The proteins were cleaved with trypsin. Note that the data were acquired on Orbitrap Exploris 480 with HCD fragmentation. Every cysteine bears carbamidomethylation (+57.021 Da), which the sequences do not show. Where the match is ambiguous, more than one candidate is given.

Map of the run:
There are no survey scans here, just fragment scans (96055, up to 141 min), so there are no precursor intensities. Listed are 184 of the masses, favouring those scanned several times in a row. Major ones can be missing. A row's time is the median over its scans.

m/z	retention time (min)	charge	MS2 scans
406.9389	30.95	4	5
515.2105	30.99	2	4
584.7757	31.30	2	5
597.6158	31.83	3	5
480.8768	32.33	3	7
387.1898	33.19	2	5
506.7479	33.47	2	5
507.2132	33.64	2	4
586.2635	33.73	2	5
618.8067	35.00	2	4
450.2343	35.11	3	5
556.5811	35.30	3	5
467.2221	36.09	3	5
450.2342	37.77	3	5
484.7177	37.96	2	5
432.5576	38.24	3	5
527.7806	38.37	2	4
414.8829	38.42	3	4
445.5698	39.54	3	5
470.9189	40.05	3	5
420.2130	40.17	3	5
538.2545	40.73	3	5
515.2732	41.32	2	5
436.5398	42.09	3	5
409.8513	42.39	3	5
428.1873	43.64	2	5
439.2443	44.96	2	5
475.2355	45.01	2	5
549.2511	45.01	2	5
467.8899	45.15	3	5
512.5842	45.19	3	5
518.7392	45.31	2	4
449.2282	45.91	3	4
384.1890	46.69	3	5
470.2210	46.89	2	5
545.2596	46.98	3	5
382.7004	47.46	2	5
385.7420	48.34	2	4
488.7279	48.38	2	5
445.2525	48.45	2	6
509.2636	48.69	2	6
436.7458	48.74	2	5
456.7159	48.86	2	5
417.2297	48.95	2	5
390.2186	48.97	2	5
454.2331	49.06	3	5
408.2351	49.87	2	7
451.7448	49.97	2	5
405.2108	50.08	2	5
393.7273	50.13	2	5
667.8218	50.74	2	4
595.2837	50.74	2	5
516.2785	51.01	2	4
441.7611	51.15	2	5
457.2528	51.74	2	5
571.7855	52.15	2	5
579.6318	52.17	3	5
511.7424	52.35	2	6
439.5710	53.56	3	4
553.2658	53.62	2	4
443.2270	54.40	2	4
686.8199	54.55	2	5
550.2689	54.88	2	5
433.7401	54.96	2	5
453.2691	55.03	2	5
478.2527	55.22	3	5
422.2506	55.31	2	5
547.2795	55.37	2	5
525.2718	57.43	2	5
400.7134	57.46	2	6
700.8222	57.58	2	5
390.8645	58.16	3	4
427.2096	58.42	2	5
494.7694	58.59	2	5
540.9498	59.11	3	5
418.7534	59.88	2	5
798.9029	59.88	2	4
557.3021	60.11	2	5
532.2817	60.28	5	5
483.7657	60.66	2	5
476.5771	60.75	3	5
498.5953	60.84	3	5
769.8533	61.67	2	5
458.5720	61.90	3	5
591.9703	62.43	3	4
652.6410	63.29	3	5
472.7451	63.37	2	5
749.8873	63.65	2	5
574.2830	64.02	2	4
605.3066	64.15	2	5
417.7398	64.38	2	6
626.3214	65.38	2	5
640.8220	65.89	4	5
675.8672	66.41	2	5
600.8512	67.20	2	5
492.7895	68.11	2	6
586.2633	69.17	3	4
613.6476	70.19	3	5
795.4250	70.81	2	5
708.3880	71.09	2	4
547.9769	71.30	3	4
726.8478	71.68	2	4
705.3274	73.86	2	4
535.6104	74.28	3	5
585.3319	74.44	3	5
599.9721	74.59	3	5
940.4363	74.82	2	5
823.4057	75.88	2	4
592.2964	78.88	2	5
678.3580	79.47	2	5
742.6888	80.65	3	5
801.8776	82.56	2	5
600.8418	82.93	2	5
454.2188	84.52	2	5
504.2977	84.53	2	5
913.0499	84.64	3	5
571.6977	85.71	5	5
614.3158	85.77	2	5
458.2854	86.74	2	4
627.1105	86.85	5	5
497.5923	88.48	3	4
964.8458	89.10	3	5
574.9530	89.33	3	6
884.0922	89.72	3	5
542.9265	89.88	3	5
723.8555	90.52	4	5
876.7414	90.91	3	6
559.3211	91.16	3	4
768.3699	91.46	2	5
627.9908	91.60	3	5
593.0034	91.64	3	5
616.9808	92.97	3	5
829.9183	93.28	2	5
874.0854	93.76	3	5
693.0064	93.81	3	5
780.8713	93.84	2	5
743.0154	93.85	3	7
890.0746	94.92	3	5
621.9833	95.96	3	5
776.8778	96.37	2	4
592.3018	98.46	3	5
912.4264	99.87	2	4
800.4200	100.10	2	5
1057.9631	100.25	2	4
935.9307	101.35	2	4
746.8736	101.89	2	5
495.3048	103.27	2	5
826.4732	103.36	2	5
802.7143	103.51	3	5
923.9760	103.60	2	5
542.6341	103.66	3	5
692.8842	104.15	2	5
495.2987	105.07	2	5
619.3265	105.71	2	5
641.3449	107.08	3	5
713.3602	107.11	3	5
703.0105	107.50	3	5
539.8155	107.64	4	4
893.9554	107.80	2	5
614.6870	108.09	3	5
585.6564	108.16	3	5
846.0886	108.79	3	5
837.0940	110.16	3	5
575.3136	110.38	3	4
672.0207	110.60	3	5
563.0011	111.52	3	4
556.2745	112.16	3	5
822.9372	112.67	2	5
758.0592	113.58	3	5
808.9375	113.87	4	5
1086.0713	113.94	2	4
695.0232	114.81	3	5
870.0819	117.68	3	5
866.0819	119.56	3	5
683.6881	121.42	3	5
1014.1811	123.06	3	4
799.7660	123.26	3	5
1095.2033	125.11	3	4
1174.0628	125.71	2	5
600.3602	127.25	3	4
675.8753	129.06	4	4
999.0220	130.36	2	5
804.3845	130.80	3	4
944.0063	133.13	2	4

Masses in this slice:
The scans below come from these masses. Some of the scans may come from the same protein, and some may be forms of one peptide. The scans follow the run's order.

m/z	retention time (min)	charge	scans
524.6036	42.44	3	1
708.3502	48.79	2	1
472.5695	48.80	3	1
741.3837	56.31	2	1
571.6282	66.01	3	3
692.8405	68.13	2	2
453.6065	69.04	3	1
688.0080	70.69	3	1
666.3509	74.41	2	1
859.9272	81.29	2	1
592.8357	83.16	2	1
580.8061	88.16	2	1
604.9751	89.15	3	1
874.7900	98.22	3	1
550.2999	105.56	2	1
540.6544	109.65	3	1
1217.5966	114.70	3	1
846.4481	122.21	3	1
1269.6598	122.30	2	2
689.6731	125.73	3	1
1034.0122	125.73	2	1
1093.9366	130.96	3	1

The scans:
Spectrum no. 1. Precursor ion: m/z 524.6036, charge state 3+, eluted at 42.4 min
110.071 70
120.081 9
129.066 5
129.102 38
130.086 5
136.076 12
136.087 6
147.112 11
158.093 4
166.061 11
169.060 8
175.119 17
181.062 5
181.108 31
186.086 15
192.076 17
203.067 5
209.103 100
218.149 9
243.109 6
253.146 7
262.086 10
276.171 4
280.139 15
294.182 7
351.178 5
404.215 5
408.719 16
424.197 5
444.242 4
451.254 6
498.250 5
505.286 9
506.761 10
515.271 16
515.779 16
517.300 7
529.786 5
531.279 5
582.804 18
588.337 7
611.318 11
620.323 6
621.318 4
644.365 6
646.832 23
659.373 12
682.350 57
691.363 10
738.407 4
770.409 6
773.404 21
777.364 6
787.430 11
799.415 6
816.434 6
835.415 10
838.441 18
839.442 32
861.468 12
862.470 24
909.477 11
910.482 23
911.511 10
Potential peptides:
  AHAAYLEPVDSSRR (very strong)
Protein: Transcriptional regulator and PTS-dependent dihydroxyacetone kinase, fusion protein (RL1751, Q1MIG4, Rhizobium johnstonii)
Marked peaks: 209.10 -> b2; 110.07 -> H immonium; 682.35 -> y12++; 181.11 -> a2; 646.83 -> y11++; 175.12 -> y1; 408.72 -> y7++; 280.14 -> b3; 136.08 -> Y immonium; 611.32 -> y10++; 835.42 -> b8-H2O; 505.29 -> y4; 253.15 -> y4++; 620.32 -> y5; 816.43 -> y7; 799.42 -> y7-NH3; 351.18 -> b4; 203.07 -> internal DS; 529.79 -> y9++; 158.09 -> y1-NH3
Probable co-eluting peptide: NM[Oxidation]QAALGEAK (2+), giving 147.11 -> y1; 218.15 -> y2; 262.09 -> b2; 404.22 -> y4; 517.30 -> y5; 588.34 -> y6; 659.37 -> y7; 787.43 -> y8

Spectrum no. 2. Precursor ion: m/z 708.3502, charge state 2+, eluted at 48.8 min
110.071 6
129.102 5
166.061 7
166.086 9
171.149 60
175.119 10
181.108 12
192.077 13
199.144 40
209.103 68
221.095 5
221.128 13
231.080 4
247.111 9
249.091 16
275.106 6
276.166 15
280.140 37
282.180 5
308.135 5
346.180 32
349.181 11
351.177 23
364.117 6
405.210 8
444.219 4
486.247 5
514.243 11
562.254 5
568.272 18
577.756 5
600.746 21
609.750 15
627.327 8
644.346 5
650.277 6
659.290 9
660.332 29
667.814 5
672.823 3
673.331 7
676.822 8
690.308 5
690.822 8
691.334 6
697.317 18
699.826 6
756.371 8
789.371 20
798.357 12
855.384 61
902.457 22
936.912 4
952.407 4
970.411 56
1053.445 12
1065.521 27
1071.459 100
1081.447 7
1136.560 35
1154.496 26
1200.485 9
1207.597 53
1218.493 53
Compared with scan 1, this peptide measures about 156.10 Da lighter. The peaks in common include scan 1's b2, b3, b4 and y1. Moved by the same mass: that scan's y4 to 349.18 (y3 here), y7 to 660.33 (y6 here).
Potential peptides:
  AHAAYLEPVDSSR (very strong)
Protein: Transcriptional regulator and PTS-dependent dihydroxyacetone kinase, fusion protein (RL1751, Q1MIG4, Rhizobium johnstonii)
Marked peaks: 209.10 -> b2; 1207.60 -> y11; 280.14 -> b3; 1136.56 -> y10; 660.33 -> y6; 1065.52 -> y9; 351.18 -> b4; 902.46 -> y8; 789.37 -> y7; 181.11 -> a2; 514.24 -> b5; 349.18 -> y3; 175.12 -> y1; 756.37 -> b7; 627.33 -> b6; 110.07 -> H immonium; 486.25 -> a5; 672.82 -> y12++
Probable co-eluting peptide: VVM[Oxidation]TDGTEYETR (2+), giving 199.14 -> b2; 276.17 -> y2; 346.18 -> b3; 405.21 -> y3; 562.25 -> b5; 568.27 -> y4; 697.32 -> y5; 798.36 -> y6; 855.38 -> y7; 970.41 -> y8; 1071.46 -> y9; 1218.49 -> y10

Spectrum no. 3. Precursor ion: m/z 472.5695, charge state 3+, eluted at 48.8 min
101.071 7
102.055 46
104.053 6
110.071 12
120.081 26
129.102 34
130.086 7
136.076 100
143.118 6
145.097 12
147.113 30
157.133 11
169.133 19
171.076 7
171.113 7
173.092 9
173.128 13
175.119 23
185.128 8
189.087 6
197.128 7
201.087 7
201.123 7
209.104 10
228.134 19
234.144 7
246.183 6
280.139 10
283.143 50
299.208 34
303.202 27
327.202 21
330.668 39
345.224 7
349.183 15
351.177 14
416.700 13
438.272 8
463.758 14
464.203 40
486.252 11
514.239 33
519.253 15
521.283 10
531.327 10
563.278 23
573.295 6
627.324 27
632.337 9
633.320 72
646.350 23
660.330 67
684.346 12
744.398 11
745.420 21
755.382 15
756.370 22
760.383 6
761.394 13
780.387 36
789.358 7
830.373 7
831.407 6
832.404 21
Same neutral mass as scan 2, at another charge and at about the same time. Recurring here: scan 2's b3, b4, b5, b6, b7, y1, y3 and y6.
Potential peptides:
  AHAAYLEPVDSSR (very strong)
Protein: Transcriptional regulator and PTS-dependent dihydroxyacetone kinase, fusion protein (RL1751, Q1MIG4, Rhizobium johnstonii)
Marked peaks: 136.08 -> Y immonium; 660.33 -> y6; 102.06 -> E immonium; 330.67 -> y6++; 514.24 -> b5; 627.32 -> b6; 563.28 -> y5; 175.12 -> y1; 756.37 -> b7; 349.18 -> y3; 351.18 -> b4; 110.07 -> H immonium; 209.10 -> b2; 280.14 -> b3

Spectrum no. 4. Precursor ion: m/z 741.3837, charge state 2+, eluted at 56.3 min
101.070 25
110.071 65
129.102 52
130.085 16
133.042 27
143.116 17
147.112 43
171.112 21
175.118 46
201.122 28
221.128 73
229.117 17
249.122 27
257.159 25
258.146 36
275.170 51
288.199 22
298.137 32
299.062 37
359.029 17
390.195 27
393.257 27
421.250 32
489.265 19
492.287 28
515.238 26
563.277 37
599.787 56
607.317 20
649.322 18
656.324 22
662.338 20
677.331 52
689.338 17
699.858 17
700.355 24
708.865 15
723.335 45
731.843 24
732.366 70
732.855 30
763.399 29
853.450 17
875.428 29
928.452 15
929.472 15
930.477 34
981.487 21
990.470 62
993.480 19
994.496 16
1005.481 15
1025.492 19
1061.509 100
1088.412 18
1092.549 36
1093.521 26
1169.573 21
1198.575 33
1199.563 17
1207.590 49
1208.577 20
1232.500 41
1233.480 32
Potential peptides:
  GILHADGVTEVDQK (very strong)
Protein: Transcriptional regulator and PTS-dependent dihydroxyacetone kinase, fusion protein (RL1751, Q1MIG4, Rhizobium johnstonii)
Marked peaks: 1061.51 -> y10; 732.37 -> prec-H2O++; 110.07 -> H immonium; 990.47 -> y9; 599.79 -> y11++; 129.10 -> y1-H2O; 275.17 -> y2; 1207.59 -> b12; 147.11 -> y1; 1092.55 -> b11; 258.15 -> y2-NH3; 1198.58 -> y11; 421.25 -> b4; 763.40 -> b8; 201.12 -> internal VT; 492.29 -> b5; 393.26 -> a4; 390.20 -> y3; 101.07 -> Q immonium; 257.16 -> y2-H2O; 656.32 -> y12++; 171.11 -> b2; 607.32 -> b6; 489.27 -> y4; 143.12 -> a2; 229.12 -> internal EV; 130.09 -> y1-NH3

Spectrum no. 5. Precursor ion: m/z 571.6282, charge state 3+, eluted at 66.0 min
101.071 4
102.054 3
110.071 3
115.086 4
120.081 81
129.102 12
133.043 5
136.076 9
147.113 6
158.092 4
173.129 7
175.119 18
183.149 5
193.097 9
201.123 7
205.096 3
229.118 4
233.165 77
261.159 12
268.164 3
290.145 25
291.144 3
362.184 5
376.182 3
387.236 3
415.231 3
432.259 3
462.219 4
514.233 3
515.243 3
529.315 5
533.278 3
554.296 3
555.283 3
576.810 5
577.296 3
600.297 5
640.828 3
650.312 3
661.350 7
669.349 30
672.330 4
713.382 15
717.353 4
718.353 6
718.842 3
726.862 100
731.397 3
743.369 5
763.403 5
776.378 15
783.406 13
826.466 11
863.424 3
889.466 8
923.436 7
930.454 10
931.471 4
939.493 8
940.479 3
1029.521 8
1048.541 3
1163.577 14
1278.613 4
Potential peptides:
  FIDGQGRPVAGPLDDR (very strong)
Protein: Transcriptional regulator and PTS-dependent dihydroxyacetone kinase, fusion protein (RL1751, Q1MIG4, Rhizobium johnstonii)
Marked peaks: 726.86 -> y14++; 120.08 -> F immonium; 233.17 -> a2; 669.35 -> y13++; 290.15 -> y2; 175.12 -> y1; 783.41 -> y15++; 261.16 -> b2; 939.49 -> y9; 201.12 -> internal ID-CO; 718.35 -> y14-NH3++; 576.81 -> y11++; 743.37 -> y7; 229.12 -> internal ID; 672.33 -> y6; 158.09 -> y1-NH3; 101.07 -> Q immonium; 268.16 -> internal PVA; 376.18 -> b3

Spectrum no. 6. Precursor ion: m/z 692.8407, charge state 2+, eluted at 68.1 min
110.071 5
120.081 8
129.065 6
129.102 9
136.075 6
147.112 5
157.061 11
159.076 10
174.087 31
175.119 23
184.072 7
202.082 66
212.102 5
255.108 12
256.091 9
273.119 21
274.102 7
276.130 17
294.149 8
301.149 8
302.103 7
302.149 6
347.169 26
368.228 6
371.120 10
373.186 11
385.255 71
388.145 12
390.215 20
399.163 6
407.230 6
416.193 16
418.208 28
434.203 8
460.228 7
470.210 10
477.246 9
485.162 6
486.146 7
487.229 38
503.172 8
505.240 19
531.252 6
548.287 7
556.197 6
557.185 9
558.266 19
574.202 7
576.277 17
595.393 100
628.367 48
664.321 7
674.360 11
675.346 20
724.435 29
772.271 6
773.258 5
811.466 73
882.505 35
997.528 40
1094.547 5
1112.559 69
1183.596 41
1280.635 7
Potential peptides:
  NSADDASEPIPLR (very strong)
Protein: Transcriptional regulator and PTS-dependent dihydroxyacetone kinase, fusion protein (RL1751, Q1MIG4, Rhizobium johnstonii)
Marked peaks: 595.39 -> y5; 811.47 -> y7; 385.26 -> y3; 1112.56 -> y10; 202.08 -> b2; 1183.60 -> y11; 997.53 -> y9; 882.51 -> y8; 174.09 -> a2; 724.44 -> y6; 175.12 -> y1; 273.12 -> b3; 388.15 -> b4; 255.11 -> b3-H2O; 159.08 -> internal SA; 371.12 -> b4-NH3; 256.09 -> b3-NH3; 557.19 -> b6-NH3; 503.17 -> b5; 486.15 -> b5-NH3; 184.07 -> b2-H2O; 274.10 -> internal SAD; 485.16 -> b5-H2O; 772.27 -> b8-H2O; 368.23 -> y3-NH3; 556.20 -> b6-H2O; 1094.55 -> y10-H2O; 773.26 -> b8-NH3

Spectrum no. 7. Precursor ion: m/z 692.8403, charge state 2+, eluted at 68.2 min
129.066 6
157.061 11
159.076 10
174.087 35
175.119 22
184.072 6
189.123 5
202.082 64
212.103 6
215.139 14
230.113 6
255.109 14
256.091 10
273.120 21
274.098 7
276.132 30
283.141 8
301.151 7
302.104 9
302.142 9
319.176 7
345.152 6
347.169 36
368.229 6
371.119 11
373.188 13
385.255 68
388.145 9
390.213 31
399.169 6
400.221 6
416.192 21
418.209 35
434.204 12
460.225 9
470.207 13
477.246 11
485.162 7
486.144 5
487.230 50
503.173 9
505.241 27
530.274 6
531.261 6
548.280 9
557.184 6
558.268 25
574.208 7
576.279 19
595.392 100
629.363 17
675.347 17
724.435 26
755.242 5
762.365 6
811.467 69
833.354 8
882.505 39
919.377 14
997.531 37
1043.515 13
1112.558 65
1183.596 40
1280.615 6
The same precursor as scan 6 and at about the same time. The peaks in common include that scan's y3, y5, y6, y7, y8, y9, y10 and y11.
Potential peptides:
  NSADDASEPIPLR (very strong)
Protein: Transcriptional regulator and PTS-dependent dihydroxyacetone kinase, fusion protein (RL1751, Q1MIG4, Rhizobium johnstonii)
Marked peaks: 595.39 -> y5; 811.47 -> y7; 385.26 -> y3; 1112.56 -> y10; 202.08 -> b2; 1183.60 -> y11; 882.51 -> y8; 997.53 -> y9; 174.09 -> a2; 724.44 -> y6; 175.12 -> y1; 273.12 -> b3; 255.11 -> b3-H2O; 371.12 -> b4-NH3; 159.08 -> internal SA; 256.09 -> b3-NH3; 503.17 -> b5; 388.15 -> b4; 485.16 -> b5-H2O; 574.21 -> b6; 368.23 -> y3-NH3; 557.18 -> b6-NH3; 184.07 -> b2-H2O; 486.14 -> b5-NH3

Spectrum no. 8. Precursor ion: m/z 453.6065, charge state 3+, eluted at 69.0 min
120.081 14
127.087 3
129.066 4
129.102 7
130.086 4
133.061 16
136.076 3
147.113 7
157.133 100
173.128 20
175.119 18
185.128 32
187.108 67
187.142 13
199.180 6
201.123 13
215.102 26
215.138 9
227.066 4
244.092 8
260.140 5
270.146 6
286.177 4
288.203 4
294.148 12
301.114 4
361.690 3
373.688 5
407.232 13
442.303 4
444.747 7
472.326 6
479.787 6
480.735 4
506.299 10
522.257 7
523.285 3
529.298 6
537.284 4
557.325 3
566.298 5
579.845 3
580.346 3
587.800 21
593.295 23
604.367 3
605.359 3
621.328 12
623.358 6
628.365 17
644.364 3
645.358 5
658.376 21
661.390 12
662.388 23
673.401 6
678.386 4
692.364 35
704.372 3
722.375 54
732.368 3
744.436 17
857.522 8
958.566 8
Potential peptides:
  LSSLTIAQELKR (strong)
Protein: Transcriptional regulator and PTS-dependent dihydroxyacetone kinase, fusion protein (RL1751, Q1MIG4, Rhizobium johnstonii)
Marked peaks: 173.13 -> a2; 175.12 -> y1; 744.44 -> y6; 201.12 -> b2; 857.52 -> y7; 958.57 -> y8; 673.40 -> y5; 270.15 -> b3-H2O; 623.36 -> y11++; 479.79 -> y8++; 580.35 -> y10++ isotope; 579.85 -> y10++
Probable co-eluting peptide: ALTDVLM[Oxidation]K (2+), giving 147.11 -> y1; 185.13 -> b2; 286.18 -> b3; 294.15 -> y2; 407.23 -> y3; 506.30 -> y4; 621.33 -> y5; 722.38 -> y6

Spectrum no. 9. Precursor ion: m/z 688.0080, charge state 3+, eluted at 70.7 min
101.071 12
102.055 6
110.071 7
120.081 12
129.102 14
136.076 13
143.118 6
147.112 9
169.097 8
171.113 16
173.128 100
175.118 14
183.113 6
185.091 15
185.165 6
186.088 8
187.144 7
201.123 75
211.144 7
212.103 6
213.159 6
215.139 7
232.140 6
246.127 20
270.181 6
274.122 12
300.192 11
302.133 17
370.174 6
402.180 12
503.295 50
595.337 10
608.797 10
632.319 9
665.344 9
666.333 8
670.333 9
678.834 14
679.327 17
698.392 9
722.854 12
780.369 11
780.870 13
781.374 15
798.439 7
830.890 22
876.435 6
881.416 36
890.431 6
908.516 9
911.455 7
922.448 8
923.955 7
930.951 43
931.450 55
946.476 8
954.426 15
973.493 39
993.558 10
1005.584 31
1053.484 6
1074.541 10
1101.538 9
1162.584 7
Potential peptides:
  TVVTTDDIASSPLEDREGR isolated at M+1 (very strong)
Protein: Transcriptional regulator and PTS-dependent dihydroxyacetone kinase, fusion protein (RL1751, Q1MIG4, Rhizobium johnstonii)
Marked peaks: 173.13 -> a2; 201.12 -> b2; 931.45 -> y17++ isotope; 930.95 -> y17++; 881.42 -> y16++; 830.89 -> y15++; 781.37 -> y14++ 2nd isotope; 175.12 -> y1; 780.87 -> y14++ isotope; 722.85 -> y13++; 780.37 -> y14++; 300.19 -> b3; 608.80 -> y11++; 632.32 -> y5; 665.34 -> y12++; 922.45 -> y17-NH3++; 232.14 -> y2; 183.11 -> b2-H2O; 102.06 -> E immonium

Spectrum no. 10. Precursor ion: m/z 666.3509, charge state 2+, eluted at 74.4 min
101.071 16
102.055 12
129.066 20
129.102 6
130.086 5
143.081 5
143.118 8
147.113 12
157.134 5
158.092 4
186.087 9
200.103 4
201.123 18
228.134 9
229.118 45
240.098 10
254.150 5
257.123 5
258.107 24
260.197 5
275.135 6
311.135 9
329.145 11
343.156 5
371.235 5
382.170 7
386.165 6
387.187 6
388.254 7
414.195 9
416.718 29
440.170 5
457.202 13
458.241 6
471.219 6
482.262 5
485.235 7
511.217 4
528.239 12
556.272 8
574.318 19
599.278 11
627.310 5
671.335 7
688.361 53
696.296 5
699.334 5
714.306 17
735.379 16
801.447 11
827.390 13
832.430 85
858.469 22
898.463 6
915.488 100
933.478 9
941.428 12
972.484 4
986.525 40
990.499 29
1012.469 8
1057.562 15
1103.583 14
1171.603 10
Potential peptides:
  VEIGTPPSATGFR (strong)
Protein: Transcriptional regulator and PTS-dependent dihydroxyacetone kinase, fusion protein (RL1751, Q1MIG4, Rhizobium johnstonii)
Marked peaks: 832.43 -> y8; 229.12 -> b2; 416.72 -> y8++; 990.50 -> y10; 201.12 -> a2; 735.38 -> y7; 1103.58 -> y11; 102.06 -> E immonium; 414.20 -> internal PSATG; 933.48 -> y9; 458.24 -> y9-H2O++; 482.26 -> b5-H2O; 158.09 -> y1-NH3; 972.48 -> y10-H2O
Probable co-eluting peptide: GAEQAAADINAAGGINGEQIK (3+), giving 129.07 -> b2; 147.11 -> y1; 258.11 -> b3; 260.20 -> y2; 386.17 -> b4; 388.25 -> y3; 457.20 -> b5; 528.24 -> b6; 574.32 -> y5; 599.28 -> b7; 688.36 -> y6; 714.31 -> b8; 801.45 -> y7; 827.39 -> b9; 858.47 -> y8; 915.49 -> y9; 941.43 -> b10; 986.53 -> y10; 1012.47 -> b11; 1057.56 -> y11; 1171.60 -> y12

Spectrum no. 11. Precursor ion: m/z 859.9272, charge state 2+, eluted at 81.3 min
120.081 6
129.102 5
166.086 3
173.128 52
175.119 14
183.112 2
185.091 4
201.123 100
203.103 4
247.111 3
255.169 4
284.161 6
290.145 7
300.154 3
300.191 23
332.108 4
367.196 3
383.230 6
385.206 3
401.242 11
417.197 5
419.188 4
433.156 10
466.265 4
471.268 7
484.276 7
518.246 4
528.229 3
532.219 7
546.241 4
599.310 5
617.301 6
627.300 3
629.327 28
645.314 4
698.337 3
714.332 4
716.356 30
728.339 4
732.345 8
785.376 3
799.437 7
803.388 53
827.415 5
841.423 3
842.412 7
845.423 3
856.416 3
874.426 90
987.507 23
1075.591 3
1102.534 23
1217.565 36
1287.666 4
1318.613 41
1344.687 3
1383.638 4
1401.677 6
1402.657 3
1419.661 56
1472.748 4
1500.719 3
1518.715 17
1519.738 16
Potential peptides:
  TVVTTDDIASSPLEDR (very strong)
Protein: Transcriptional regulator and PTS-dependent dihydroxyacetone kinase, fusion protein (RL1751, Q1MIG4, Rhizobium johnstonii)
Marked peaks: 201.12 -> b2; 874.43 -> y8; 1419.66 -> y13; 803.39 -> y7; 173.13 -> a2; 1318.61 -> y12; 1217.57 -> y11; 716.36 -> y6; 629.33 -> y5; 987.51 -> y9; 1102.53 -> y10; 300.19 -> b3; 1518.72 -> y14; 175.12 -> y1; 401.24 -> b4; 433.16 -> internal TTDD; 732.35 -> b7; 484.28 -> b5-H2O; 290.15 -> y2; 383.23 -> b4-H2O; 417.20 -> internal VTTD; 827.42 -> b8-H2O; 332.11 -> internal TDD; 714.33 -> b7-H2O; 419.19 -> y3; 203.10 -> internal TT; 185.09 -> internal SP; 300.15 -> internal DIA; 845.42 -> b8; 856.42 -> y8-H2O; 785.38 -> y7-H2O; 385.21 -> internal SSPL; 1500.72 -> y14-H2O; 183.11 -> b2-H2O

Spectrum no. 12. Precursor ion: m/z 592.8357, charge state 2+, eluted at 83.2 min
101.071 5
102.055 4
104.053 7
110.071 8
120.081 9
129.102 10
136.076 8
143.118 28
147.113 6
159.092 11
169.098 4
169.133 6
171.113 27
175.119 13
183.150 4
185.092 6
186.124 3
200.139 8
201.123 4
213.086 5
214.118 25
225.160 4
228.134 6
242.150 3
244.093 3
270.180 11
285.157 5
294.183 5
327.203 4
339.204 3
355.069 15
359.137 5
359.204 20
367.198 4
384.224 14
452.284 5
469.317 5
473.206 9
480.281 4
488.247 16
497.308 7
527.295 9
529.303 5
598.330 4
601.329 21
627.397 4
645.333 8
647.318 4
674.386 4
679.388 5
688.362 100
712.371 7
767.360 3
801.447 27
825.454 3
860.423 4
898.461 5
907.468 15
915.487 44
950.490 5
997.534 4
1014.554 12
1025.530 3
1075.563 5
Potential peptides:
  GIVNISIEPSR (very strong)
Protein: Transcriptional regulator and PTS-dependent dihydroxyacetone kinase, fusion protein (RL1751, Q1MIG4, Rhizobium johnstonii)
Marked peaks: 688.36 -> y6; 915.49 -> y8; 143.12 -> a2; 171.11 -> b2; 801.45 -> y7; 214.12 -> internal VN; 601.33 -> y5; 359.20 -> y3; 488.25 -> y4; 384.22 -> b4; 175.12 -> y1; 1014.55 -> y9; 270.18 -> b3; 200.14 -> internal NI-CO; 497.31 -> b5; 228.13 -> internal NI; 185.09 -> internal PS; 898.46 -> y8-NH3; 201.12 -> internal IS; 997.53 -> y9-NH3; 102.06 -> E immonium; 480.28 -> b5-NH3; 367.20 -> b4-NH3; 327.20 -> internal IVN; 186.12 -> internal VN-CO

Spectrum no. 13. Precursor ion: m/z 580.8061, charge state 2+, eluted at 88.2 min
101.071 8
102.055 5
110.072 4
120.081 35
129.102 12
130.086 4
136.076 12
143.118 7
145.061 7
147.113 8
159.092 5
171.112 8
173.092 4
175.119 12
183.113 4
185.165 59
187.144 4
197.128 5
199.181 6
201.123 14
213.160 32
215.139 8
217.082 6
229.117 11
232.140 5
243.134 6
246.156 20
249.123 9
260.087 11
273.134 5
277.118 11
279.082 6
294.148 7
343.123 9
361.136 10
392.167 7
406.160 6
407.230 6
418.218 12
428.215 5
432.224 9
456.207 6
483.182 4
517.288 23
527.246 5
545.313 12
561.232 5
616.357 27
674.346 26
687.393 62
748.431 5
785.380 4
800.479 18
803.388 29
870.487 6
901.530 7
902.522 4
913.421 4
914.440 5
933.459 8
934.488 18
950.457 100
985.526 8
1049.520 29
Potential peptides:
  SGDTLAVVWGR (very strong)
Protein: Transcriptional regulator and PTS-dependent dihydroxyacetone kinase, fusion protein (RL1751, Q1MIG4, Rhizobium johnstonii)
Marked peaks: 687.39 -> y6; 616.36 -> y5; 517.29 -> y4; 800.48 -> y7; 175.12 -> y1; 418.22 -> y3; 260.09 -> b3; 361.14 -> b4; 343.12 -> b4-H2O; 901.53 -> y8; 145.06 -> b2; 456.21 -> b5-H2O; 232.14 -> y2; 527.25 -> b6-H2O; 159.09 -> W immonium
Probable co-eluting peptide: IDGEDLLIM[Oxidation]K (2+), giving 147.11 -> y1; 229.12 -> b2; 294.15 -> y2; 407.23 -> y3; 748.43 -> y6; 934.49 -> y8; 1049.52 -> y9

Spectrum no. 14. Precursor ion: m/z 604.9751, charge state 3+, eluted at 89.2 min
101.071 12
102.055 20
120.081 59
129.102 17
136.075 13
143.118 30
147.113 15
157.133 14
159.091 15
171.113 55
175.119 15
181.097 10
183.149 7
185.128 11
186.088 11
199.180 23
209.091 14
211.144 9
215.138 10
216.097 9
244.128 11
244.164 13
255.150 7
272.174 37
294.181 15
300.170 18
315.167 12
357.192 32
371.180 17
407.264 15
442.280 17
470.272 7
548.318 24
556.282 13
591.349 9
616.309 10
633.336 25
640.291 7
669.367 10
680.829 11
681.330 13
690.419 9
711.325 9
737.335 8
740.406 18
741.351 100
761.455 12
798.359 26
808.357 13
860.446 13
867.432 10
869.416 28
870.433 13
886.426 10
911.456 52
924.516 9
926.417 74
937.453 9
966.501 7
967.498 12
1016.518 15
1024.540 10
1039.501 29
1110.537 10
Potential peptides:
  EPLIESQFEALSHANK (strong)
Protein: Transcriptional regulator and PTS-dependent dihydroxyacetone kinase, fusion protein (RL1751, Q1MIG4, Rhizobium johnstonii)
Marked peaks: 120.08 -> F immonium; 102.06 -> a1; 740.41 -> y7; 129.10 -> y1-H2O; 1016.52 -> y9; 147.11 -> y1; 209.09 -> b2-H2O; 681.33 -> y12++ isotope; 556.28 -> y5; 101.07 -> Q immonium; 315.17 -> y3-NH3; 680.83 -> y12++; 244.13 -> y2-NH3; 616.31 -> y11++; 669.37 -> y6
Probable co-eluting peptide: WLGLPPEDGAR (2+), giving 175.12 -> y1; 300.17 -> b2; 357.19 -> b3; 741.35 -> y7; 911.46 -> y9; 1024.54 -> y10

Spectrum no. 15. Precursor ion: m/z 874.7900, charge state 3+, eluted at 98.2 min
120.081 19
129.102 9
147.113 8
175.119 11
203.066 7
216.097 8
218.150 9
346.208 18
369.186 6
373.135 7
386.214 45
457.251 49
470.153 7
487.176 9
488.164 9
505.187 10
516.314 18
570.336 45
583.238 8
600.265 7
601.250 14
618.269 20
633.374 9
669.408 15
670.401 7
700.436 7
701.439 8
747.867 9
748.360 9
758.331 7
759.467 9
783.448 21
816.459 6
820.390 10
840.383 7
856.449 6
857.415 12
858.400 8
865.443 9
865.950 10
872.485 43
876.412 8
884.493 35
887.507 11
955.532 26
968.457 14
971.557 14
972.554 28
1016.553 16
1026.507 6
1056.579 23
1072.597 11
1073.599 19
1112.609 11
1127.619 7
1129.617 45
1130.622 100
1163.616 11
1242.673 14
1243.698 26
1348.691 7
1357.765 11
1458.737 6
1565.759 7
Potential peptides:
  IGLAHGPIQEFSEDATATNVIAPNR isolated at M+1 (strong)
Protein: Exonuclease (pRL120270, Q1M4I9, Rhizobium johnstonii)
Marked peaks: 457.25 -> y4; 386.21 -> y3; 570.34 -> y5; 884.49 -> y8; 955.53 -> y9; 1056.58 -> y10; 783.45 -> y7; 120.08 -> F immonium; 1016.55 -> b10; 669.41 -> y6; 968.46 -> b19-NH3++; 175.12 -> y1; 887.51 -> b9; 1163.62 -> b11; 747.87 -> b14++; 1127.62 -> y11; 1565.76 -> b15; 1026.51 -> b20++; 369.19 -> y3-NH3

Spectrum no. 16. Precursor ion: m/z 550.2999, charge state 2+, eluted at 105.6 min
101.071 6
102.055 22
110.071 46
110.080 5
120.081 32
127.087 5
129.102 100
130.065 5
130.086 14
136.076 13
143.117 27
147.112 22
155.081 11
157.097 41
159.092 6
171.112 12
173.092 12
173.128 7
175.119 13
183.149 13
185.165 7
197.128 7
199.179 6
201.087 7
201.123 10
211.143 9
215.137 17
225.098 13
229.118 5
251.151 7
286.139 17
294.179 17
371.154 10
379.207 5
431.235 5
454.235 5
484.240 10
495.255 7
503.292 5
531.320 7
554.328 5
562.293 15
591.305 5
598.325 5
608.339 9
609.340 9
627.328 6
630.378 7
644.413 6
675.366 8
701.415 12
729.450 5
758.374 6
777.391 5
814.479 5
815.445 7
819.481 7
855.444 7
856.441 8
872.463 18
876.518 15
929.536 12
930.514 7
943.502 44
Potential peptides:
  GVAGNFFIFK (very strong)
Protein: Transcriptional regulator and PTS-dependent dihydroxyacetone kinase, fusion protein (RL1751, Q1MIG4, Rhizobium johnstonii)
Marked peaks: 129.10 -> a2; 943.50 -> y8; 157.10 -> b2; 120.08 -> F immonium; 147.11 -> y1; 872.46 -> y7; 294.18 -> y2; 130.09 -> y1-NH3; 815.45 -> y6; 855.44 -> y7-NH3; 554.33 -> y4

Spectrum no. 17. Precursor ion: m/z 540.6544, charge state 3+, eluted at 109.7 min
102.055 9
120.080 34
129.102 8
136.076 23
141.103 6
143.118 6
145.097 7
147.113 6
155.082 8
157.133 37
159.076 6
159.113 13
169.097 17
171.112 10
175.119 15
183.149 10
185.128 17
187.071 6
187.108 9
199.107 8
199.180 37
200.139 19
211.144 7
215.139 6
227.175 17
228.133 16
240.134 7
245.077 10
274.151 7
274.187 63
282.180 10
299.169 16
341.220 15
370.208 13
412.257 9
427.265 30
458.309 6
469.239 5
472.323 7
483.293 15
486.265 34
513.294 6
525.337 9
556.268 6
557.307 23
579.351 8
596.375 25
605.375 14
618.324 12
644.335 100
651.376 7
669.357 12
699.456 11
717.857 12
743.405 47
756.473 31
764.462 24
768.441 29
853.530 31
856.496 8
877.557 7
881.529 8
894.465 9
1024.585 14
Potential peptides:
  LINIAAPAIVSAPDVR (very strong)
Protein: Transcriptional regulator and PTS-dependent dihydroxyacetone kinase, fusion protein (RL1751, Q1MIG4, Rhizobium johnstonii)
Marked peaks: 644.34 -> y6; 274.19 -> y2; 743.41 -> y7; 157.13 -> internal IA-CO; 199.18 -> a2; 486.27 -> y4; 596.38 -> b6; 764.46 -> b8; 557.31 -> y5; 200.14 -> internal IN-CO; 169.10 -> internal AP; 185.13 -> internal IA; 227.18 -> b2; 228.13 -> internal IN; 299.17 -> internal NIA; 175.12 -> y1; 341.22 -> b3; 1024.59 -> y10; 370.21 -> internal NIAA; 159.11 -> internal VS-CO; 282.18 -> internal PAI; 525.34 -> b5; 187.11 -> internal VS; 412.26 -> internal INIA; 579.35 -> b6-NH3; 856.50 -> y8; 877.56 -> b9; 240.13 -> internal AAP; 159.08 -> internal SA; 141.10 -> internal AP-CO; 469.24 -> y4-NH3

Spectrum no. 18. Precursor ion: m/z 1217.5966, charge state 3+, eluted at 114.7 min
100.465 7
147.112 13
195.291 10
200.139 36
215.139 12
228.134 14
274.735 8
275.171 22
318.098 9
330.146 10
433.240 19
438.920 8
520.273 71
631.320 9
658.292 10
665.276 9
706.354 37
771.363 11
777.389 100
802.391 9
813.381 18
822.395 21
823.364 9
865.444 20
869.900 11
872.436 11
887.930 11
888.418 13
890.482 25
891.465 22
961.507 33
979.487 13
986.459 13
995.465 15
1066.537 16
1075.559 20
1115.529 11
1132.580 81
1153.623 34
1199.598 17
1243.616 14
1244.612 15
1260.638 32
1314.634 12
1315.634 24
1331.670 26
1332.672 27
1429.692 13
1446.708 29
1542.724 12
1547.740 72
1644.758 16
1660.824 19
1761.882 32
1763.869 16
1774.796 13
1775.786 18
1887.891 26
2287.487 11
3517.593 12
Potential peptides: unassigned
A peptide near this m/z would explain some peaks: NISSGVAHVNSTFNNTMITITDAQGNAIAWSSAGAK (3+), giving 147.11 -> y1; 228.13 -> b2; 275.17 -> y3; 433.24 -> y5; 520.27 -> y6; 706.35 -> y7; 777.39 -> y8; 961.51 -> y10; 1075.56 -> y11; 1132.58 -> y12; 1260.64 -> y13; 1331.67 -> y14; 1542.72 -> b15; 1547.74 -> y16; 1660.82 -> y17; 1761.88 -> y18; 1887.89 -> b18

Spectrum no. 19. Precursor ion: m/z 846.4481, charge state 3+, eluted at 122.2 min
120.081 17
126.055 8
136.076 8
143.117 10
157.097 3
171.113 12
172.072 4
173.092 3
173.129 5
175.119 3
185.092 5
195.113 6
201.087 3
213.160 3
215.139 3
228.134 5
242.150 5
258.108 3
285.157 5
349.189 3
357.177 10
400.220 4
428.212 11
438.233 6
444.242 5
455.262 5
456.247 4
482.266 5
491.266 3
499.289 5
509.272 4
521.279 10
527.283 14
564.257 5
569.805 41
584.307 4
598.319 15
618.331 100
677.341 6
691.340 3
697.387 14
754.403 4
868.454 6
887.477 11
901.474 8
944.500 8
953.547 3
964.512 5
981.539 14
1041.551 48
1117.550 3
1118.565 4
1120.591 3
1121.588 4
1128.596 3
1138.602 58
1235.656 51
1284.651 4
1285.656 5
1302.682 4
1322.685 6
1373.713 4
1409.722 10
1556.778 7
Potential peptides:
  GLADAVAVGNIFSSPPPGPILQCTR (very strong)
Protein: Transcriptional regulator and PTS-dependent dihydroxyacetone kinase, fusion protein (RL1751, Q1MIG4, Rhizobium johnstonii)
Marked peaks: 618.33 -> y11++; 1138.60 -> y10; 1235.66 -> y11; 1041.55 -> y9; 569.81 -> y10++; 120.08 -> F immonium; 598.32 -> b7; 527.28 -> b6; 981.54 -> b11; 697.39 -> b8; 171.11 -> b2; 887.48 -> y7; 428.21 -> b5; 357.18 -> b4; 1409.72 -> y13; 521.28 -> y9++; 143.12 -> a2; 944.50 -> y8; 1556.78 -> y14; 1322.69 -> y12; 677.34 -> y5; 868.45 -> b10; 195.11 -> internal PP; 285.16 -> internal GNI; 242.15 -> b3; 499.29 -> a6; 228.13 -> internal NI; 185.09 -> internal SP; 444.24 -> y7++; 964.51 -> b11-NH3; 1285.66 -> b14-H2O isotope; 564.26 -> y4; 509.27 -> b6-H2O; 1284.65 -> b14-H2O; 1121.59 -> y10-H2O isotope; 400.22 -> a5; 754.40 -> b9; 172.07 -> internal GN; 157.10 -> internal VG; 175.12 -> y1; 1128.60 -> b12; 953.55 -> a11; 1120.59 -> y10-H2O; 258.11 -> internal ADA; 349.19 -> internal PPPG

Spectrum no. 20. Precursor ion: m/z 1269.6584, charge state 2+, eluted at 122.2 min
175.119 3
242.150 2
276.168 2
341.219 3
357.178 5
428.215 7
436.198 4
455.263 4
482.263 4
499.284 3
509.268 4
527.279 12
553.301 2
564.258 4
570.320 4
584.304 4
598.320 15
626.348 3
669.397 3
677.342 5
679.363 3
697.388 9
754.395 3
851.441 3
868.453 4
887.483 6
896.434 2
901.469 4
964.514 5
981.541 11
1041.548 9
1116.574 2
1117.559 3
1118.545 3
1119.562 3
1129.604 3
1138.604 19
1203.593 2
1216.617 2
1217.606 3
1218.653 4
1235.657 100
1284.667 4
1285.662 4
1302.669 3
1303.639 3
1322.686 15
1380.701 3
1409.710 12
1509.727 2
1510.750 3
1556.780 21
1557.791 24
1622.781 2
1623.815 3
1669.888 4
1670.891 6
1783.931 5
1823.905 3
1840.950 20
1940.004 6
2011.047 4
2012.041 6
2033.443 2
Potential peptides:
  GLADAVAVGNIFSSPPPGPILQCTR isolated at M+1 (strong)
Protein: Transcriptional regulator and PTS-dependent dihydroxyacetone kinase, fusion protein (RL1751, Q1MIG4, Rhizobium johnstonii)
Marked peaks: 1235.66 -> y11; 1557.79 -> y14 isotope; 1556.78 -> y14; 1840.95 -> y17; 1138.60 -> y10; 1322.69 -> y12; 598.32 -> b7; 527.28 -> b6; 1409.71 -> y13; 981.54 -> b11; 697.39 -> b8; 1041.55 -> y9; 428.22 -> b5; 1670.89 -> y15 isotope; 1940.00 -> y18; 887.48 -> y7; 2012.04 -> y19 isotope; 1783.93 -> y16; 357.18 -> b4; 964.51 -> b11-NH3; 677.34 -> y5; 2011.05 -> y19; 1285.66 -> b14-NH3; 509.27 -> b6-H2O; 1284.67 -> b14-H2O; 868.45 -> b10; 564.26 -> y4; 1218.65 -> y11-NH3; 1669.89 -> y15; 436.20 -> y3; 851.44 -> b10-NH3; 1302.67 -> b14; 499.28 -> a6; 341.22 -> internal AVAV; 754.40 -> b9; 175.12 -> y1; 669.40 -> a8; 1823.91 -> y17-NH3; 276.17 -> y2; 242.15 -> b3

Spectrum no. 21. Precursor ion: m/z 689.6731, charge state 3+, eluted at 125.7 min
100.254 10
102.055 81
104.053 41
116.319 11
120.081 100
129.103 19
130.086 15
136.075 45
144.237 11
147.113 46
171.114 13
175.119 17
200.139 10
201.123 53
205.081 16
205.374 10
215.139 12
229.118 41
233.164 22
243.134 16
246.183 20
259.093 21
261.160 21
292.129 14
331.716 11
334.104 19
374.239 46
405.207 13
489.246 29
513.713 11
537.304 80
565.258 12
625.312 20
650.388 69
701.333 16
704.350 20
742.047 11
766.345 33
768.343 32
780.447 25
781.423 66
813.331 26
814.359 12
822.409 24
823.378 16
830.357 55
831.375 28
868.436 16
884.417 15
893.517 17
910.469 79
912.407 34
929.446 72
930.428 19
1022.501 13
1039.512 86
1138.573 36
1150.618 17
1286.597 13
Potential peptides:
  FLNNPDEVVEEMLYGAVK (very strong)
Protein: Transcriptional regulator and PTS-dependent dihydroxyacetone kinase, fusion protein (RL1751, Q1MIG4, Rhizobium johnstonii)
Marked peaks: 120.08 -> F immonium; 1039.51 -> y9; 102.06 -> E immonium; 537.30 -> y5; 910.47 -> y8; 929.45 -> b8; 650.39 -> y6; 781.42 -> y7; 830.36 -> b7; 201.12 -> internal EV-CO; 147.11 -> y1; 374.24 -> y4; 136.08 -> Y immonium; 229.12 -> internal EV; 104.05 -> M immonium; 1138.57 -> y10; 912.41 -> b8-NH3; 489.25 -> b4; 813.33 -> b7-NH3; 233.16 -> a2; 259.09 -> internal EE; 261.16 -> b2; 246.18 -> y2; 129.10 -> y1-H2O; 701.33 -> b6; 130.09 -> y1-NH3; 292.13 -> internal YGA; 1286.60 -> b11; 171.11 -> internal AV; 1022.50 -> y9-NH3

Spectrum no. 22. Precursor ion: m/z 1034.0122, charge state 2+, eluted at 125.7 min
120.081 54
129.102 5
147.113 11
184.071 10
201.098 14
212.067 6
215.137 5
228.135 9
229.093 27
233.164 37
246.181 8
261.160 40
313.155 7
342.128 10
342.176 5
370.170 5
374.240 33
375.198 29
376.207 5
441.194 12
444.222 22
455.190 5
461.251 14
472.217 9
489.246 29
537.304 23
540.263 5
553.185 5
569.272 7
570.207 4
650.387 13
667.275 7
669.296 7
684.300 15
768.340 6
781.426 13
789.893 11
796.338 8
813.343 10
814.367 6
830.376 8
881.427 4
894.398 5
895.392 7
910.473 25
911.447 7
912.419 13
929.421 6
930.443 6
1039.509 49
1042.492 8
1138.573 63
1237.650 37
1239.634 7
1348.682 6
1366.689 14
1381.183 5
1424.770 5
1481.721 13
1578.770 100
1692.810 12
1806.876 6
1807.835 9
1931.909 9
The same neutral mass as scan 21, in a different charge state and at about the same time. Recurring here: scan 21's y2, y4, y5, y6, y7, y8, y9 and y10.
Potential peptides:
  FLNNPDEVVEEMLYGAVK (very strong)
Protein: Transcriptional regulator and PTS-dependent dihydroxyacetone kinase, fusion protein (RL1751, Q1MIG4, Rhizobium johnstonii)
Marked peaks: 1578.77 -> y14; 1138.57 -> y10; 120.08 -> F immonium; 1039.51 -> y9; 261.16 -> b2; 233.16 -> a2; 1237.65 -> y11; 374.24 -> y4; 489.25 -> b4; 375.20 -> b3; 229.09 -> internal NN; 910.47 -> y8; 537.30 -> y5; 684.30 -> b6-NH3; 201.10 -> internal NN-CO; 461.25 -> a4; 1366.69 -> y12; 781.43 -> y7; 650.39 -> y6; 1481.72 -> y13; 912.42 -> b8-NH3; 1692.81 -> y15; 147.11 -> y1; 789.89 -> y14++; 342.13 -> internal PDE; 813.34 -> b7-NH3; 228.14 -> internal LN; 472.22 -> b4-NH3; 830.38 -> b7; 246.18 -> y2; 569.27 -> b5-NH3; 1348.68 -> y12-H2O; 1806.88 -> y16; 342.18 -> internal LNN; 129.10 -> y1-H2O; 540.26 -> internal PDEVV

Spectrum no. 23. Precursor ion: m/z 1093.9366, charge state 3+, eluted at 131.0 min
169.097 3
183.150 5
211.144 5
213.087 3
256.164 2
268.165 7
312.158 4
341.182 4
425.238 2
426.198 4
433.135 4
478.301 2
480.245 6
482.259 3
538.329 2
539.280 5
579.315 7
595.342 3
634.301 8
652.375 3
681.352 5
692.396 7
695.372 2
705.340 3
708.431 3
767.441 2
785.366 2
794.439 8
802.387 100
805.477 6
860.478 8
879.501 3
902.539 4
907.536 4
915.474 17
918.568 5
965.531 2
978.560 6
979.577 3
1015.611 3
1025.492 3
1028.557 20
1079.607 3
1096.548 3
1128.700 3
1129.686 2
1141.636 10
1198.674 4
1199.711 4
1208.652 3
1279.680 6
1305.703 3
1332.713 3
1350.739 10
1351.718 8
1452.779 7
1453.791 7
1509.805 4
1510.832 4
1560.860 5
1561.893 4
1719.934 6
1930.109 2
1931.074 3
Potential peptides:
  GVVPDNVILATEAAPLPLGPDVILLPAPCTTR (very strong)
Protein: Exonuclease (pRL120270, Q1M4I9, Rhizobium johnstonii)
Marked peaks: 802.39 -> y7; 1028.56 -> y9; 915.47 -> y8; 1350.74 -> b14; 1141.64 -> y10; 634.30 -> y5; 860.48 -> y16++; 794.44 -> b8; 1453.79 -> y13 isotope; 1452.78 -> y13; 268.17 -> internal PLG; 579.32 -> internal PLGPDV; 1279.68 -> b13; 480.25 -> internal PLGPD; 1719.93 -> y16; 978.56 -> b10; 1560.86 -> b16; 211.14 -> internal PL; 681.35 -> b7; 539.28 -> internal PDNVI; 183.15 -> internal PL-CO; 426.20 -> internal VPDN; 907.54 -> b9; 1509.81 -> y14; 169.10 -> internal AP; 1332.71 -> b14-H2O; 1079.61 -> b11; 213.09 -> internal PD; 1208.65 -> b12; 705.34 -> y6; 1930.11 -> y18; 965.53 -> y18++; 256.16 -> b3; 478.30 -> internal PLPLG; 425.24 -> internal PDVI; 785.37 -> y7-NH3

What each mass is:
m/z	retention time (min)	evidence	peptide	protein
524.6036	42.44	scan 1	AHAAYLEPVDSSRR	Transcriptional regulator and PTS-dependent dihydroxyacetone kinase, fusion protein (Q1MIG4)
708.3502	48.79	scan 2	AHAAYLEPVDSSR	Transcriptional regulator and PTS-dependent dihydroxyacetone kinase, fusion protein (Q1MIG4)
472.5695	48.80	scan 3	AHAAYLEPVDSSR	Transcriptional regulator and PTS-dependent dihydroxyacetone kinase, fusion protein (Q1MIG4)
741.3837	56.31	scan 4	GILHADGVTEVDQK	Transcriptional regulator and PTS-dependent dihydroxyacetone kinase, fusion protein (Q1MIG4)
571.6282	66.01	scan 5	FIDGQGRPVAGPLDDR	Transcriptional regulator and PTS-dependent dihydroxyacetone kinase, fusion protein (Q1MIG4)
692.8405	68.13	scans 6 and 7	NSADDASEPIPLR	Transcriptional regulator and PTS-dependent dihydroxyacetone kinase, fusion protein (Q1MIG4)
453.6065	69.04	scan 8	LSSLTIAQELKR	Transcriptional regulator and PTS-dependent dihydroxyacetone kinase, fusion protein (Q1MIG4)
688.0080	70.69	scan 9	TVVTTDDIASSPLEDREGR isolated at M+1	Transcriptional regulator and PTS-dependent dihydroxyacetone kinase, fusion protein (Q1MIG4)
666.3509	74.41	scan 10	VEIGTPPSATGFR	Transcriptional regulator and PTS-dependent dihydroxyacetone kinase, fusion protein (Q1MIG4)
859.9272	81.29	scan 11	TVVTTDDIASSPLEDR	Transcriptional regulator and PTS-dependent dihydroxyacetone kinase, fusion protein (Q1MIG4)
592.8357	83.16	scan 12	GIVNISIEPSR	Transcriptional regulator and PTS-dependent dihydroxyacetone kinase, fusion protein (Q1MIG4)
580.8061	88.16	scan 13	SGDTLAVVWGR	Transcriptional regulator and PTS-dependent dihydroxyacetone kinase, fusion protein (Q1MIG4)
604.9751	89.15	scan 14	EPLIESQFEALSHANK	Transcriptional regulator and PTS-dependent dihydroxyacetone kinase, fusion protein (Q1MIG4)
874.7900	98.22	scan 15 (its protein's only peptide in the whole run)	IGLAHGPIQEFSEDATATNVIAPNR isolated at M+1	Exonuclease (Q1M4I9) (rests on one peptide)
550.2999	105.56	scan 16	GVAGNFFIFK	Transcriptional regulator and PTS-dependent dihydroxyacetone kinase, fusion protein (Q1MIG4)
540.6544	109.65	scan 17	LINIAAPAIVSAPDVR	Transcriptional regulator and PTS-dependent dihydroxyacetone kinase, fusion protein (Q1MIG4)
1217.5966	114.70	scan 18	unlabelled	-
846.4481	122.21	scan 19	GLADAVAVGNIFSSPPPGPILQCTR	Transcriptional regulator and PTS-dependent dihydroxyacetone kinase, fusion protein (Q1MIG4)
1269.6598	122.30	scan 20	GLADAVAVGNIFSSPPPGPILQCTR isolated at M+1	Transcriptional regulator and PTS-dependent dihydroxyacetone kinase, fusion protein (Q1MIG4)
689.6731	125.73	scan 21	FLNNPDEVVEEMLYGAVK	Transcriptional regulator and PTS-dependent dihydroxyacetone kinase, fusion protein (Q1MIG4)
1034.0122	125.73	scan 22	FLNNPDEVVEEMLYGAVK	Transcriptional regulator and PTS-dependent dihydroxyacetone kinase, fusion protein (Q1MIG4)
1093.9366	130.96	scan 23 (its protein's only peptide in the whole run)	GVVPDNVILATEAAPLPLGPDVILLPAPCTTR	Exonuclease (Q1M4I9) (rests on one peptide)

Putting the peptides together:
- Scans 1, 2, 3, 4, 5, 6, 7, 8, 9, 10, 11, 12, 13, 14, 16, 17, 19, 20, 21 and 22: 16 peptides of Transcriptional regulator and PTS-dependent dihydroxyacetone kinase, fusion protein (RL1751, Q1MIG4, Rhizobium johnstonii). These scans cover residues 16-28, 73-95, 132-142, 191-206, 212-227, 268-283, 332-345, 352-364, 370-401, 435-459, 497-515 and 517-526 of its 700 residues.
- Scans 15 and 23: 2 peptides of Exonuclease (pRL120270, Q1M4I9, Rhizobium johnstonii). These scans cover residues 103-134 and 156-180 of its 374 residues.